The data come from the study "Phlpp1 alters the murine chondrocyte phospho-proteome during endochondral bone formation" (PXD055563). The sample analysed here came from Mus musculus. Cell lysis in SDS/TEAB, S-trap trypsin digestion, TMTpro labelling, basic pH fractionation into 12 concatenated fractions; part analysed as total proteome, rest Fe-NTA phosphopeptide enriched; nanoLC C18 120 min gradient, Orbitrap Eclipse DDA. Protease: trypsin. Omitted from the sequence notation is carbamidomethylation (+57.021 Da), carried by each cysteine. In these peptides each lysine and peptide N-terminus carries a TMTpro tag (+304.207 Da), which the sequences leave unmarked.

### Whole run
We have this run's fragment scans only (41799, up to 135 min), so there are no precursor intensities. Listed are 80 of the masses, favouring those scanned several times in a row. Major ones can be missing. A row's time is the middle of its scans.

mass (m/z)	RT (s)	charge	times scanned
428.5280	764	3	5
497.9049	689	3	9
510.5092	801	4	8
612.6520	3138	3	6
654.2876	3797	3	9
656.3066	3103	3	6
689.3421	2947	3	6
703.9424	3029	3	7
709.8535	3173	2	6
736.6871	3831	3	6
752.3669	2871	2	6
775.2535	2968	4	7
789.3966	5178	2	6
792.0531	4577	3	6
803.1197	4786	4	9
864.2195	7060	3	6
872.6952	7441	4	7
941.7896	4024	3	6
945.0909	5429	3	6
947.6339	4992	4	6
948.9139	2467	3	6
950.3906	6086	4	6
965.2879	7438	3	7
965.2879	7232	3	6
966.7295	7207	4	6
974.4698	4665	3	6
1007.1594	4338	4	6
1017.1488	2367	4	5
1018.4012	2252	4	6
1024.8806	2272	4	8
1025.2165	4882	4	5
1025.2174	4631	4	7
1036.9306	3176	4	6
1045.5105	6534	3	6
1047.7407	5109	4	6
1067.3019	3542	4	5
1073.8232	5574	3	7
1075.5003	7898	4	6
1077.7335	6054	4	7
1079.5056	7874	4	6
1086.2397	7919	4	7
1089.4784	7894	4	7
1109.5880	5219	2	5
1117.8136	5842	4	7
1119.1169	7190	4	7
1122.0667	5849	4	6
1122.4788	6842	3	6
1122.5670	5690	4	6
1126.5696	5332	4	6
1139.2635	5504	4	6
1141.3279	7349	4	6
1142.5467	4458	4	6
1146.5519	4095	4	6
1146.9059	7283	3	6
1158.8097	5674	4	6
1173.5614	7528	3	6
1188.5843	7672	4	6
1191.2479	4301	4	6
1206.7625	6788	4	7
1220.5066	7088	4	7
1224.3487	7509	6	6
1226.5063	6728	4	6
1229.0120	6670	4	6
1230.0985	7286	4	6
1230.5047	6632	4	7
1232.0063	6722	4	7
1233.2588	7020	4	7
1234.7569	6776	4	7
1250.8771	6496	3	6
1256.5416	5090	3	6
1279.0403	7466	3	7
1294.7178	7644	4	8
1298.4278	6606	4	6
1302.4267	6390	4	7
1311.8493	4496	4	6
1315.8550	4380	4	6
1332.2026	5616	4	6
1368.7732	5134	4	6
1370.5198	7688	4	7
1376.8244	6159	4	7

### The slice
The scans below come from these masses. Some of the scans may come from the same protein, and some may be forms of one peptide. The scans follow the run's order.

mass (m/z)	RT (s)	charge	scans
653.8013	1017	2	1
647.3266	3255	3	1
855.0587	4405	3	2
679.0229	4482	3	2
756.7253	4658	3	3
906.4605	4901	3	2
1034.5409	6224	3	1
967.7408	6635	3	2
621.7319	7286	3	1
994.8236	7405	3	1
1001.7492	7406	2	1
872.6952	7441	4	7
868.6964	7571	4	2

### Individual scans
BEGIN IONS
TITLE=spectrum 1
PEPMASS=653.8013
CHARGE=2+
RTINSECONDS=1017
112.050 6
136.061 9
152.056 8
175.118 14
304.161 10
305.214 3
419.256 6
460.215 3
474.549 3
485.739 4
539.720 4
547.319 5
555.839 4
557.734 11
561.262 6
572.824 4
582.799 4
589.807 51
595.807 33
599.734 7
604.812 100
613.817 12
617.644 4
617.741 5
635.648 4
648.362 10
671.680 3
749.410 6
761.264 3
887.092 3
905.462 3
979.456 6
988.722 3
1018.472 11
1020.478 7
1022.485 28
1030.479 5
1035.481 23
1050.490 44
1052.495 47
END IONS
Fragment annotation: [(175.118, "y(1)"), (304.161, "y(2)"), (419.256, "b(1)"), (547.319, "b(2)"), (648.362, "b(3)"), (749.410, "b(4)"), (460.215, "y(4)-98"), (561.262, "y(5)-98"), (905.462, "b(6)-98"), (604.812, "precursor-98(2+)"), (305.214, "intact tag")]
Hits:
* NQTTSS(ph)ER | 0.65
* NQTTS(ph)SER | 0.35
Same sequence; the site is what is uncertain.
Source protein: Casein kinase I isoform gamma-1 (Csnk1g1, Q8BTH8)

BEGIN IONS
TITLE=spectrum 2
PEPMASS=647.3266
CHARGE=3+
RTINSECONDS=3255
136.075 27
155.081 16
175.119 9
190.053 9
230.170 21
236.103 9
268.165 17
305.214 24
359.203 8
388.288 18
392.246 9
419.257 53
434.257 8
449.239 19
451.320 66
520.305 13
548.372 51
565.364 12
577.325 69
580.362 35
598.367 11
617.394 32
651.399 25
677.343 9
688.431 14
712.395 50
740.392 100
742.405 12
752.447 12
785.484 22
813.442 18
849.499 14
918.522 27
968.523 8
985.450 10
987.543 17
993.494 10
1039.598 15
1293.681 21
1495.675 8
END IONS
Fragment annotation: [(451.320, "y(1)"), (580.362, "y(2)"), (651.399, "y(3)"), (752.447, "y(4)"), (849.499, "y(5)"), (392.246, "b(1)"), (520.305, "b(2)"), (577.325, "b(3)"), (740.392, "b(4)"), (918.522, "y(6)-98"), (993.494, "b(7)-98"), (712.395, "a(4)"), (136.075, "imm(Y)"), (305.214, "intact tag")]
Hits:
* SQGYPSS(ph)PTAEK | 0.90
* SQGYPS(ph)SPTAEK | 0.10
Same sequence; the site is what is uncertain.
Source protein: Methylcytosine dioxygenase TET1 (Tet1, Q3URK3)

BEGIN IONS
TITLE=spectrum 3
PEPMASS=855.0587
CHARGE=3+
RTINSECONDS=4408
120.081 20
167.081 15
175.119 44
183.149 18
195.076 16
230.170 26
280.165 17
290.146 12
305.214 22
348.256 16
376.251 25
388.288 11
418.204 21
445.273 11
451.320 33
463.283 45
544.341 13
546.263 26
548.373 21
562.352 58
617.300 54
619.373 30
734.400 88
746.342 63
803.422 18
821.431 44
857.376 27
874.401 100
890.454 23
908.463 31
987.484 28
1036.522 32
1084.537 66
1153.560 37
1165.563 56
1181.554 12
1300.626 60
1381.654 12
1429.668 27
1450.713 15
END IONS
Fragment annotation: [(175.119, "y(1)"), (290.146, "y(2)"), (418.204, "y(3)"), (546.263, "y(4)"), (617.300, "y(5)"), (746.342, "y(6)"), (874.401, "y(7)"), (987.484, "y(8)"), (1084.537, "y(9)"), (376.251, "b(1)"), (463.283, "b(2)"), (562.352, "b(3)"), (619.373, "b(4)"), (734.400, "b(5)"), (821.431, "b(6)"), (908.463, "b(7)"), (1036.522, "b(8)"), (1165.563, "b(9)"), (857.376, "y(7)-17"), (1153.560, "y(10)-98"), (1300.626, "y(11)-98"), (1429.668, "y(12)-98"), (445.273, "b(2)-18"), (544.341, "b(3)-18"), (803.422, "b(6)-18"), (890.454, "b(7)-18"), (1381.654, "b(11)-98"), (348.256, "a(1)"), (120.081, "imm(F)"), (305.214, "intact tag")]
Hits:
* ASVGDSSQEFS(ph)PIQEAQQDR | 0.99
Source protein: AP-4 complex accessory subunit RUSC2 (Rusc2, Q80U22)

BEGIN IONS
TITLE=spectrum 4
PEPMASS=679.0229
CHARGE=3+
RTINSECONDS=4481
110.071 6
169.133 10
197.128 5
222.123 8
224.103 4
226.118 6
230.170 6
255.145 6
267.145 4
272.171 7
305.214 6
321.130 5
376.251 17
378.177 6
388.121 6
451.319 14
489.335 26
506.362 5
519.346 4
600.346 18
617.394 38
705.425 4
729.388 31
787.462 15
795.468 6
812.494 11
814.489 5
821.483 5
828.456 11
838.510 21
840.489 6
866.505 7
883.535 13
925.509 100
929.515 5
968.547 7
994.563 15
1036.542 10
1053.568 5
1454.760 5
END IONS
Fragment annotation: [(272.171, "y(2)"), (600.346, "y(6)"), (729.388, "y(7)"), (828.456, "y(8)"), (925.509, "y(9)"), (1053.568, "y(10)"), (376.251, "b(1)"), (489.335, "b(2)"), (617.394, "b(3)"), (255.145, "y(2)-17"), (1036.542, "y(10)-17"), (787.462, "b(5)-98"), (169.133, "internal PV-28"), (197.128, "internal PV"), (226.118, "internal PQ"), (305.214, "intact tag")]
Hits:
* ALQTS(ph)PQPVEGTGLPR | 0.85
* ALQT(ph)SPQPVEGTGLPR | 0.15
Same sequence; the site is what is uncertain.
Source protein: Inositol hexakisphosphate and diphosphoinositol-pentakisphosphate kinase 1 (Ppip5k1, A2ARP1)

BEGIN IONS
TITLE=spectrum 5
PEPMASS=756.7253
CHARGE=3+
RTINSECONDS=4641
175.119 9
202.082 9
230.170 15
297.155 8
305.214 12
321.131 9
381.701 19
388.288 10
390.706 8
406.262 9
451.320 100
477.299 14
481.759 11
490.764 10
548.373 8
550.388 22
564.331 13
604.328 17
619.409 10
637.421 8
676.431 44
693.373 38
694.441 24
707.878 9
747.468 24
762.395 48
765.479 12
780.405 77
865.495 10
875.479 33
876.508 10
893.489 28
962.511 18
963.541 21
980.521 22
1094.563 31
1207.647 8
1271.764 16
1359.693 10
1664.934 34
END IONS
Fragment annotation: [(451.320, "y(1)"), (550.388, "y(2)"), (637.421, "y(3)"), (694.441, "y(4)"), (765.479, "y(5)"), (406.262, "b(1)"), (477.299, "b(2)"), (564.331, "b(3)"), (693.373, "b(4)"), (780.405, "b(5)"), (893.489, "b(6)"), (980.521, "b(7)"), (1094.563, "b(8)"), (1207.647, "b(9)"), (619.409, "y(3)-18"), (676.431, "y(4)-18"), (747.468, "y(5)-18"), (876.508, "y(6)-18"), (963.541, "y(7)-98"), (762.395, "b(5)-18"), (875.479, "b(6)-18"), (962.511, "b(7)-18"), (865.495, "a(6)"), (202.082, "internal SN"), (305.214, "intact tag")]
Hits:
* TASESISNLS(ph)EAGSVK | 0.90
* TASESISNLSEAGS(ph)VK | 0.10
Same sequence; the site is what is uncertain.
Source protein: CAP-Gly domain-containing linker protein 1 (Clip1, Q922J3)

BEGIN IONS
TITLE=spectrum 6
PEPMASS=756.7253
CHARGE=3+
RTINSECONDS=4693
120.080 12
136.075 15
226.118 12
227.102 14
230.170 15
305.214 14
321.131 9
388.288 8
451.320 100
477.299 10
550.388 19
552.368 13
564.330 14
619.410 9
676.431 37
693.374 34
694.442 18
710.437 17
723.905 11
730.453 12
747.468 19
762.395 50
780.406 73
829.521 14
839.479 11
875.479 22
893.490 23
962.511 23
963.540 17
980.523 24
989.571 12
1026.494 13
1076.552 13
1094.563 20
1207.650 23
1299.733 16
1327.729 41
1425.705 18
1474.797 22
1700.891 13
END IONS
Same precursor as scan 5. A modification may sit on another residue here, which would move the fragments between the two sites. The peaks in common include that scan's b(4), b(5), b(6), b(7), b(8), b(9), y(1) and y(2).
Fragment annotation: [(451.320, "y(1)"), (550.388, "y(2)"), (477.299, "b(2)"), (564.330, "b(3)"), (693.374, "b(4)"), (780.406, "b(5)"), (893.490, "b(6)"), (980.523, "b(7)"), (1094.563, "b(8)"), (1207.650, "b(9)"), (619.410, "y(3)-98"), (676.431, "y(4)-98"), (747.468, "y(5)-98"), (963.540, "y(7)-98"), (762.395, "b(5)-18"), (875.479, "b(6)-18"), (962.511, "b(7)-18"), (1076.552, "b(8)-18"), (305.214, "intact tag")]
Hits:
* TASESISNLSEAGS(ph)VK | 0.99
Source protein: CAP-Gly domain-containing linker protein 1 (Clip1, Q922J3)

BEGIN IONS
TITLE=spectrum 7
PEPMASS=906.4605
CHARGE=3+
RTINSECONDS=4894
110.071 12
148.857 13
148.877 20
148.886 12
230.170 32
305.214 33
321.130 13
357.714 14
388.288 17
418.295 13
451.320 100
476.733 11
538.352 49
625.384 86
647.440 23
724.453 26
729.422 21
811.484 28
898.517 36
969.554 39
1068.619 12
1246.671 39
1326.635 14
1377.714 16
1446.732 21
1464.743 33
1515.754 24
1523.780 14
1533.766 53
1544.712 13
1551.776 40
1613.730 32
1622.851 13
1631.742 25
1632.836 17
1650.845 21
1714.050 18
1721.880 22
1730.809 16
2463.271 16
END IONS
Fragment annotation: [(451.320, "y(1)"), (538.352, "y(2)"), (625.384, "y(3)"), (724.453, "y(4)"), (811.484, "y(5)"), (898.517, "y(6)"), (969.554, "y(7)"), (1068.619, "y(8)"), (357.714, "b(4)-98(2+)"), (476.733, "b(6)-18(2+)"), (1246.671, "b(10)-98"), (1326.635, "b(10)-18"), (1377.714, "b(11)-98"), (1464.743, "b(12)-98"), (1544.712, "b(12)-18"), (1551.776, "b(13)-98"), (1631.742, "b(13)-18"), (1650.845, "b(14)-98"), (1730.809, "b(14)-18"), (1721.880, "b(15)-98"), (305.214, "intact tag")]
Hits:
* RS(ph)PSASSLSSMSSVASSVSSK | 0.55
* RSPS(ph)ASSLSSMSSVASSVSSK | 0.30
Same sequence; the site is what is uncertain.
Source protein: CAP-Gly domain-containing linker protein 1 (Clip1, Q922J3)

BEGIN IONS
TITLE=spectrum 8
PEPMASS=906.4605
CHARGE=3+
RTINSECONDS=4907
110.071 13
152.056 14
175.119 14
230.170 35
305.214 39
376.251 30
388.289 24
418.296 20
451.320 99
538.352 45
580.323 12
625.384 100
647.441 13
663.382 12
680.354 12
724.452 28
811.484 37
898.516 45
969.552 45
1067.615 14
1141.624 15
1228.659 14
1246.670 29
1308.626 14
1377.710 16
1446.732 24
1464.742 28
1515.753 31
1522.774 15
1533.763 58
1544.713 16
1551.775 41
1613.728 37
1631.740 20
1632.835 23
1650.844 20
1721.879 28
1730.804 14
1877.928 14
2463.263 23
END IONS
Fragment annotation: [(451.320, "y(1)"), (538.352, "y(2)"), (625.384, "y(3)"), (724.452, "y(4)"), (811.484, "y(5)"), (898.516, "y(6)"), (969.552, "y(7)"), (580.323, "b(9)-98(2+)"), (1246.670, "b(10)-98"), (1377.710, "b(11)-98"), (1464.742, "b(12)-98"), (1544.713, "b(12)-18"), (1551.775, "b(13)-98"), (1631.740, "b(13)-18"), (1650.844, "b(14)-98"), (1730.804, "b(14)-18"), (1721.879, "b(15)-98"), (305.214, "intact tag")]
Hits:
* RSPSASSLS(ph)SMSSVASSVSSK | 0.30
* RSPSASS(ph)LSSMSSVASSVSSK | 0.20
* RS(ph)PSASSLSSMSSVASSVSSK | 0.20
* RSPSAS(ph)SLSSMSSVASSVSSK | 0.15
Same sequence; the site is what is uncertain.
Source protein: CAP-Gly domain-containing linker protein 1 (Clip1, Q922J3)

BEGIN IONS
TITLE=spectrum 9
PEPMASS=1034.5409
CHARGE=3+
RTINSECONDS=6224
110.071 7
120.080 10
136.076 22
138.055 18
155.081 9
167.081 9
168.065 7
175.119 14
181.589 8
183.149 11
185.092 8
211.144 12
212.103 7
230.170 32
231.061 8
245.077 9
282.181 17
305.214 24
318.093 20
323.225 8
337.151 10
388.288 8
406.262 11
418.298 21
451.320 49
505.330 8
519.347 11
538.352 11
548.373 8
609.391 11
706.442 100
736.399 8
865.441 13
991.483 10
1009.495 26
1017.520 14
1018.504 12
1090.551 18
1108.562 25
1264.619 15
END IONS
Fragment annotation: [(451.320, "y(1)"), (538.352, "y(2)"), (609.391, "y(3)"), (706.442, "y(4)"), (418.298, "b(1)"), (505.330, "b(2)"), (736.399, "b(4)"), (865.441, "b(5)"), (1009.495, "b(7)"), (1108.562, "b(8)"), (991.483, "b(7)-18"), (1090.551, "b(8)-18"), (1264.619, "b(10)-98"), (548.373, "a(3)"), (155.081, "internal GP"), (167.081, "internal PS-18"), (183.149, "internal PL-28"), (185.092, "internal PS"), (211.144, "internal PL"), (282.181, "internal PLA"), (305.214, "intact tag")]
Hits:
* LSACEGSVSS(ph)PTLGPSSPLAIPASK | 0.50
* LSACEGSVSSPTLGPSS(ph)PLAIPASK | 0.20
* LSACEGSVS(ph)SPTLGPSSPLAIPASK | 0.10
* LSACEGSVSSPTLGPS(ph)SPLAIPASK | 0.05
* anything else | 0.15
Same sequence; the site is what is uncertain.
Source protein: TBC1 domain family member 2B (Tbc1d2b, Q3U0J8)

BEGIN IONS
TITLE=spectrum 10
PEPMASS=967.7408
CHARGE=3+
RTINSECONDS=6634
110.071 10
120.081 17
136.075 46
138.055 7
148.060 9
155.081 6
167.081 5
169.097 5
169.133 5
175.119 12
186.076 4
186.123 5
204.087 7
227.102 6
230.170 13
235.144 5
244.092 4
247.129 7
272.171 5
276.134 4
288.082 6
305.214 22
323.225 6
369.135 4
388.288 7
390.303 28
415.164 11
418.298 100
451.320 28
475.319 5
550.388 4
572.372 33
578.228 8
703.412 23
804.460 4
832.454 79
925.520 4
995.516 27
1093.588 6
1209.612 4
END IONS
Fragment annotation: [(148.060, "y(1)"), (247.129, "y(2)"), (418.298, "b(1)"), (572.372, "b(3)"), (703.412, "b(4)"), (832.454, "b(5)"), (995.516, "b(6)"), (1209.612, "b(8)"), (390.303, "a(1)"), (804.460, "a(5)"), (155.081, "internal PG"), (276.134, "internal FQ"), (288.082, "internal DGD"), (369.135, "internal CHA"), (415.164, "internal PGME"), (578.228, "internal PGMEY"), (110.071, "imm(H)"), (120.081, "imm(F)"), (136.075, "imm(Y)"), (305.214, "intact tag")]
Hits:
* LPGMEYVDGDFQCHAFDS(ph)SNVE | 0.50
* LPGMEYVDGDFQCHAFDSS(ph)NVE | 0.40
Same sequence; the site is what is uncertain.
Source protein: Insulin-like growth factor-binding protein 5 (Igfbp5, Q07079)

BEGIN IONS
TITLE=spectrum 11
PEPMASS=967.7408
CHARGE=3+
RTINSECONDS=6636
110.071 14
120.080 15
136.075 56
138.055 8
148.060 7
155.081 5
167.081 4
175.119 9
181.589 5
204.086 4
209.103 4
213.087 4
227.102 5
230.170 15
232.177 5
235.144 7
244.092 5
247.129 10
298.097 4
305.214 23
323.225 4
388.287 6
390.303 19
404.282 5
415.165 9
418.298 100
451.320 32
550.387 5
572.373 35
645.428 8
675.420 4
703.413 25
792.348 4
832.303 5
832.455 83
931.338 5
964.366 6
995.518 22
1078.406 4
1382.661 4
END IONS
Fragment annotation: [(148.060, "y(1)"), (247.129, "y(2)"), (418.298, "b(1)"), (572.373, "b(3)"), (703.413, "b(4)"), (832.455, "b(5)"), (995.518, "b(6)"), (390.303, "a(1)"), (675.420, "a(4)"), (155.081, "internal PG"), (209.103, "internal HA"), (298.097, "internal CH"), (415.165, "internal PGME"), (110.071, "imm(H)"), (120.080, "imm(F)"), (136.075, "imm(Y)"), (305.214, "intact tag")]
Hits:
* LPGMEYVDGDFQCHAFDS(ph)SNVE | 0.50
* LPGMEYVDGDFQCHAFDSS(ph)NVE | 0.40
Same sequence; the site is what is uncertain.
Source protein: Insulin-like growth factor-binding protein 5 (Igfbp5, Q07079)

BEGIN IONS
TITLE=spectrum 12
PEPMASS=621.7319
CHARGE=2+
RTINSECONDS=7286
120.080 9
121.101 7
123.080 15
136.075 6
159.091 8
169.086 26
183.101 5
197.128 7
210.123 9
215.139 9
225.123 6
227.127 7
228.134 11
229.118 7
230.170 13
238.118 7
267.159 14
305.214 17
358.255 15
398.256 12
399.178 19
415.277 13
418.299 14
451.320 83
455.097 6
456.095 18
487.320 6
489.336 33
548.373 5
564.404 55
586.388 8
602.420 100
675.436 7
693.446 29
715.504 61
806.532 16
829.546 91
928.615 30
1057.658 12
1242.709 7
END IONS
Fragment annotation: none made
Hits: unknown
A peptide near this m/z would explain some peaks: IALLNVELELK (3+, m/z 621.73): y(1) 451.320, b(2) 489.336, y(2) 564.404, b(3) 602.420, y(3) 693.446, b(4) 715.504, y(4) 806.532, b(5) 829.546, b(6) 928.615, b(7) 1057.658

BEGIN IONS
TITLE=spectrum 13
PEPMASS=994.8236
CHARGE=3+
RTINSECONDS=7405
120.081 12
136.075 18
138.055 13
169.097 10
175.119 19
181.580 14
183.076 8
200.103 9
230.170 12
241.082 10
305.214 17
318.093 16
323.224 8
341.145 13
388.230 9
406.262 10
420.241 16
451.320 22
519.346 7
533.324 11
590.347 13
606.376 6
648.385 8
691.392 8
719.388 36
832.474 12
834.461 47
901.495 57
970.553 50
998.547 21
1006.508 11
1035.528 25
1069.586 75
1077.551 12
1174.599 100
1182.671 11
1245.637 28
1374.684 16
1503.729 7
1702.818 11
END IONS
Fragment annotation: [(175.119, "y(1)"), (388.230, "y(4)"), (648.385, "y(6)"), (834.461, "y(7)"), (1006.508, "y(9)"), (1077.551, "y(10)"), (1174.599, "y(11)"), (1245.637, "y(12)"), (1374.684, "y(13)"), (1503.729, "y(14)"), (1702.818, "y(16)"), (420.241, "b(1)"), (533.324, "b(2)"), (590.347, "b(3)"), (719.388, "b(4)"), (832.474, "b(5)"), (901.495, "b(6)-98"), (998.547, "b(7)-98"), (1069.586, "b(8)-98"), (1182.671, "b(9)-98"), (691.392, "a(4)"), (169.097, "internal PA"), (200.103, "internal AQ"), (341.145, "internal PAGD"), (120.081, "imm(F)"), (305.214, "intact tag")]
Hits:
* DIGELS(ph)PAIAQEEAPAGDWLFGGVR | 0.99
Source protein: Zinc finger protein 746 (Znf746, Q3U133)

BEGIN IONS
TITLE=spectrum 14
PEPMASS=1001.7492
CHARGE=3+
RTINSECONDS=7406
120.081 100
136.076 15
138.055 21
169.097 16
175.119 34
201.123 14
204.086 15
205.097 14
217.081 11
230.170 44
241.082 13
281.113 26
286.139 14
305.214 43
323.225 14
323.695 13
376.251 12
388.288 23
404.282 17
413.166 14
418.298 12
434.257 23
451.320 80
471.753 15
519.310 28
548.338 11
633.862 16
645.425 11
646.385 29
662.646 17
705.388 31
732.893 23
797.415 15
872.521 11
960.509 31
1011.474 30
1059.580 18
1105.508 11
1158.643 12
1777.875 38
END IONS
Fragment annotation: none made
Hits: unknown

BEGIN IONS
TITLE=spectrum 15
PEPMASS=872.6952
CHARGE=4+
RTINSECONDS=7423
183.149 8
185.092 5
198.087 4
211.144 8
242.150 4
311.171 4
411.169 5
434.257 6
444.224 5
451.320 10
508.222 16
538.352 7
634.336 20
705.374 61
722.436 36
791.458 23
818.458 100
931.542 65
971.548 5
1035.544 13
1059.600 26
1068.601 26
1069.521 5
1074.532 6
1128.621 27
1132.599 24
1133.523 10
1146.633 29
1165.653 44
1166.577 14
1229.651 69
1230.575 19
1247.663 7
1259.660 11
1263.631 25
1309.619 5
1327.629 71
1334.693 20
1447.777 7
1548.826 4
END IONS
Fragment annotation: [(451.320, "y(1)"), (538.352, "y(2)"), (722.436, "y(4)"), (1133.523, "y(7)"), (1230.575, "y(8)"), (1327.629, "y(9)"), (434.257, "b(1)"), (634.336, "b(3)"), (705.374, "b(4)"), (818.458, "b(5)"), (931.542, "b(6)"), (1059.600, "b(7)"), (1146.633, "b(8)"), (1334.693, "b(10)"), (1447.777, "b(11)"), (1548.826, "b(12)"), (791.458, "y(5)-98"), (1035.544, "y(7)-98"), (1069.521, "y(7)-64"), (1132.599, "y(8)-98"), (1166.577, "y(8)-64"), (1229.651, "y(9)-98"), (1263.631, "y(9)-64"), (1309.619, "y(9)-18"), (1128.621, "b(8)-18"), (1259.660, "b(9)-18"), (183.149, "internal PI-28"), (185.092, "internal SP"), (211.144, "internal PI"), (242.150, "internal LQ")]
Hits:
* EAEALLQSMGLTTDSPIVPPPM(ox)S(ph)PSSK | 0.99
Source protein: Cytoplasmic dynein 1 intermediate chain 2 (Dync1i2, O88487)

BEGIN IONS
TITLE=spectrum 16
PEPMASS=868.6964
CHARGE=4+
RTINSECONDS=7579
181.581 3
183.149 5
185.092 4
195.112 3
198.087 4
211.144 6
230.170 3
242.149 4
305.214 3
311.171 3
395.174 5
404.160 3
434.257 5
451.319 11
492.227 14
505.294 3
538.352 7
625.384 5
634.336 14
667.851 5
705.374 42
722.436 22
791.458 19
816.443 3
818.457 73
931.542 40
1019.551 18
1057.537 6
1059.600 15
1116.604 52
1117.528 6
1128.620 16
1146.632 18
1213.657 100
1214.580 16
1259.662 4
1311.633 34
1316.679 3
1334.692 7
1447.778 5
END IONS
Relative to scan 15, this peptide measures about 16.00 Da lighter. Recurring here: scan 15's b(6), b(7), b(8), b(10), b(11), y(1), y(2) and y(4). Moved by the same mass: scan 15's y(7) to 1117.528, y(8) to 1214.580, y(9) to 1311.633.
Fragment annotation: [(451.319, "y(1)"), (538.352, "y(2)"), (625.384, "y(3)"), (722.436, "y(4)"), (1117.528, "y(7)"), (1214.580, "y(8)"), (1311.633, "y(9)"), (434.257, "b(1)"), (505.294, "b(2)"), (634.336, "b(3)"), (705.374, "b(4)"), (818.457, "b(5)"), (931.542, "b(6)"), (1059.600, "b(7)"), (1146.632, "b(8)"), (1334.692, "b(10)"), (1447.778, "b(11)"), (791.458, "y(5)-98"), (1019.551, "y(7)-98"), (1116.604, "y(8)-98"), (1213.657, "y(9)-98"), (1128.620, "b(8)-18"), (1259.662, "b(9)-18"), (1316.679, "b(10)-18"), (183.149, "internal PI-28"), (185.092, "internal SP"), (195.112, "internal PP"), (211.144, "internal PI"), (242.149, "internal LQ"), (404.160, "internal QSMG"), (305.214, "intact tag")]
Hits:
* EAEALLQSMGLTTDSPIVPPPMS(ph)PSSK | 0.99
Source protein: Cytoplasmic dynein 1 intermediate chain 2 (Dync1i2, O88487)

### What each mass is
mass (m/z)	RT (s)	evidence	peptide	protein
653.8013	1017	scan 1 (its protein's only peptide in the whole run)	NQTTSS(ph)ER (site uncertain)	Csnk1g1 (rests on one peptide)
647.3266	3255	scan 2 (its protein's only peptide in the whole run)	SQGYPSS(ph)PTAEK (site uncertain)	Tet1 (rests on one peptide)
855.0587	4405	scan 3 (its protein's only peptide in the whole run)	ASVGDSSQEFS(ph)PIQEAQQDR	Rusc2 (rests on one peptide)
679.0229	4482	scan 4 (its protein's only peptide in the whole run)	ALQTS(ph)PQPVEGTGLPR (site uncertain)	Ppip5k1 (rests on one peptide)
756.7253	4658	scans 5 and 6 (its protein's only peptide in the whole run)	TASESISNLSEAGS(ph)VK	Clip1 (rests on one peptide)
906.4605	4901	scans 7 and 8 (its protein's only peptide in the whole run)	RS(ph)PSASSLSSMSSVASSVSSK (site uncertain)	Clip1 (rests on one peptide)
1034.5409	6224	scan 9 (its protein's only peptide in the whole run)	LSACEGSVSS(ph)PTLGPSSPLAIPASK (site uncertain)	Tbc1d2b (rests on one peptide)
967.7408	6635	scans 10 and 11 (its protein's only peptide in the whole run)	LPGMEYVDGDFQCHAFDS(ph)SNVE (site uncertain)	Igfbp5 (rests on one peptide)
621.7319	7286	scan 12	unlabelled	-
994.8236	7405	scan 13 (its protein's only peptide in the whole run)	DIGELS(ph)PAIAQEEAPAGDWLFGGVR	Znf746 (rests on one peptide)
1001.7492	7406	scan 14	unlabelled	-
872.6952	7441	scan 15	EAEALLQSMGLTTDSPIVPPPM(ox)S(ph)PSSK	Dync1i2
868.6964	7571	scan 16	EAEALLQSMGLTTDSPIVPPPMS(ph)PSSK	Dync1i2

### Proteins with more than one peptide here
- Scans 5, 6, 7 and 8: 2 peptides of CAP-Gly domain-containing linker protein 1 (Clip1, Q922J3). These scans cover residues 190-205 and 308-328 of its 1391 residues.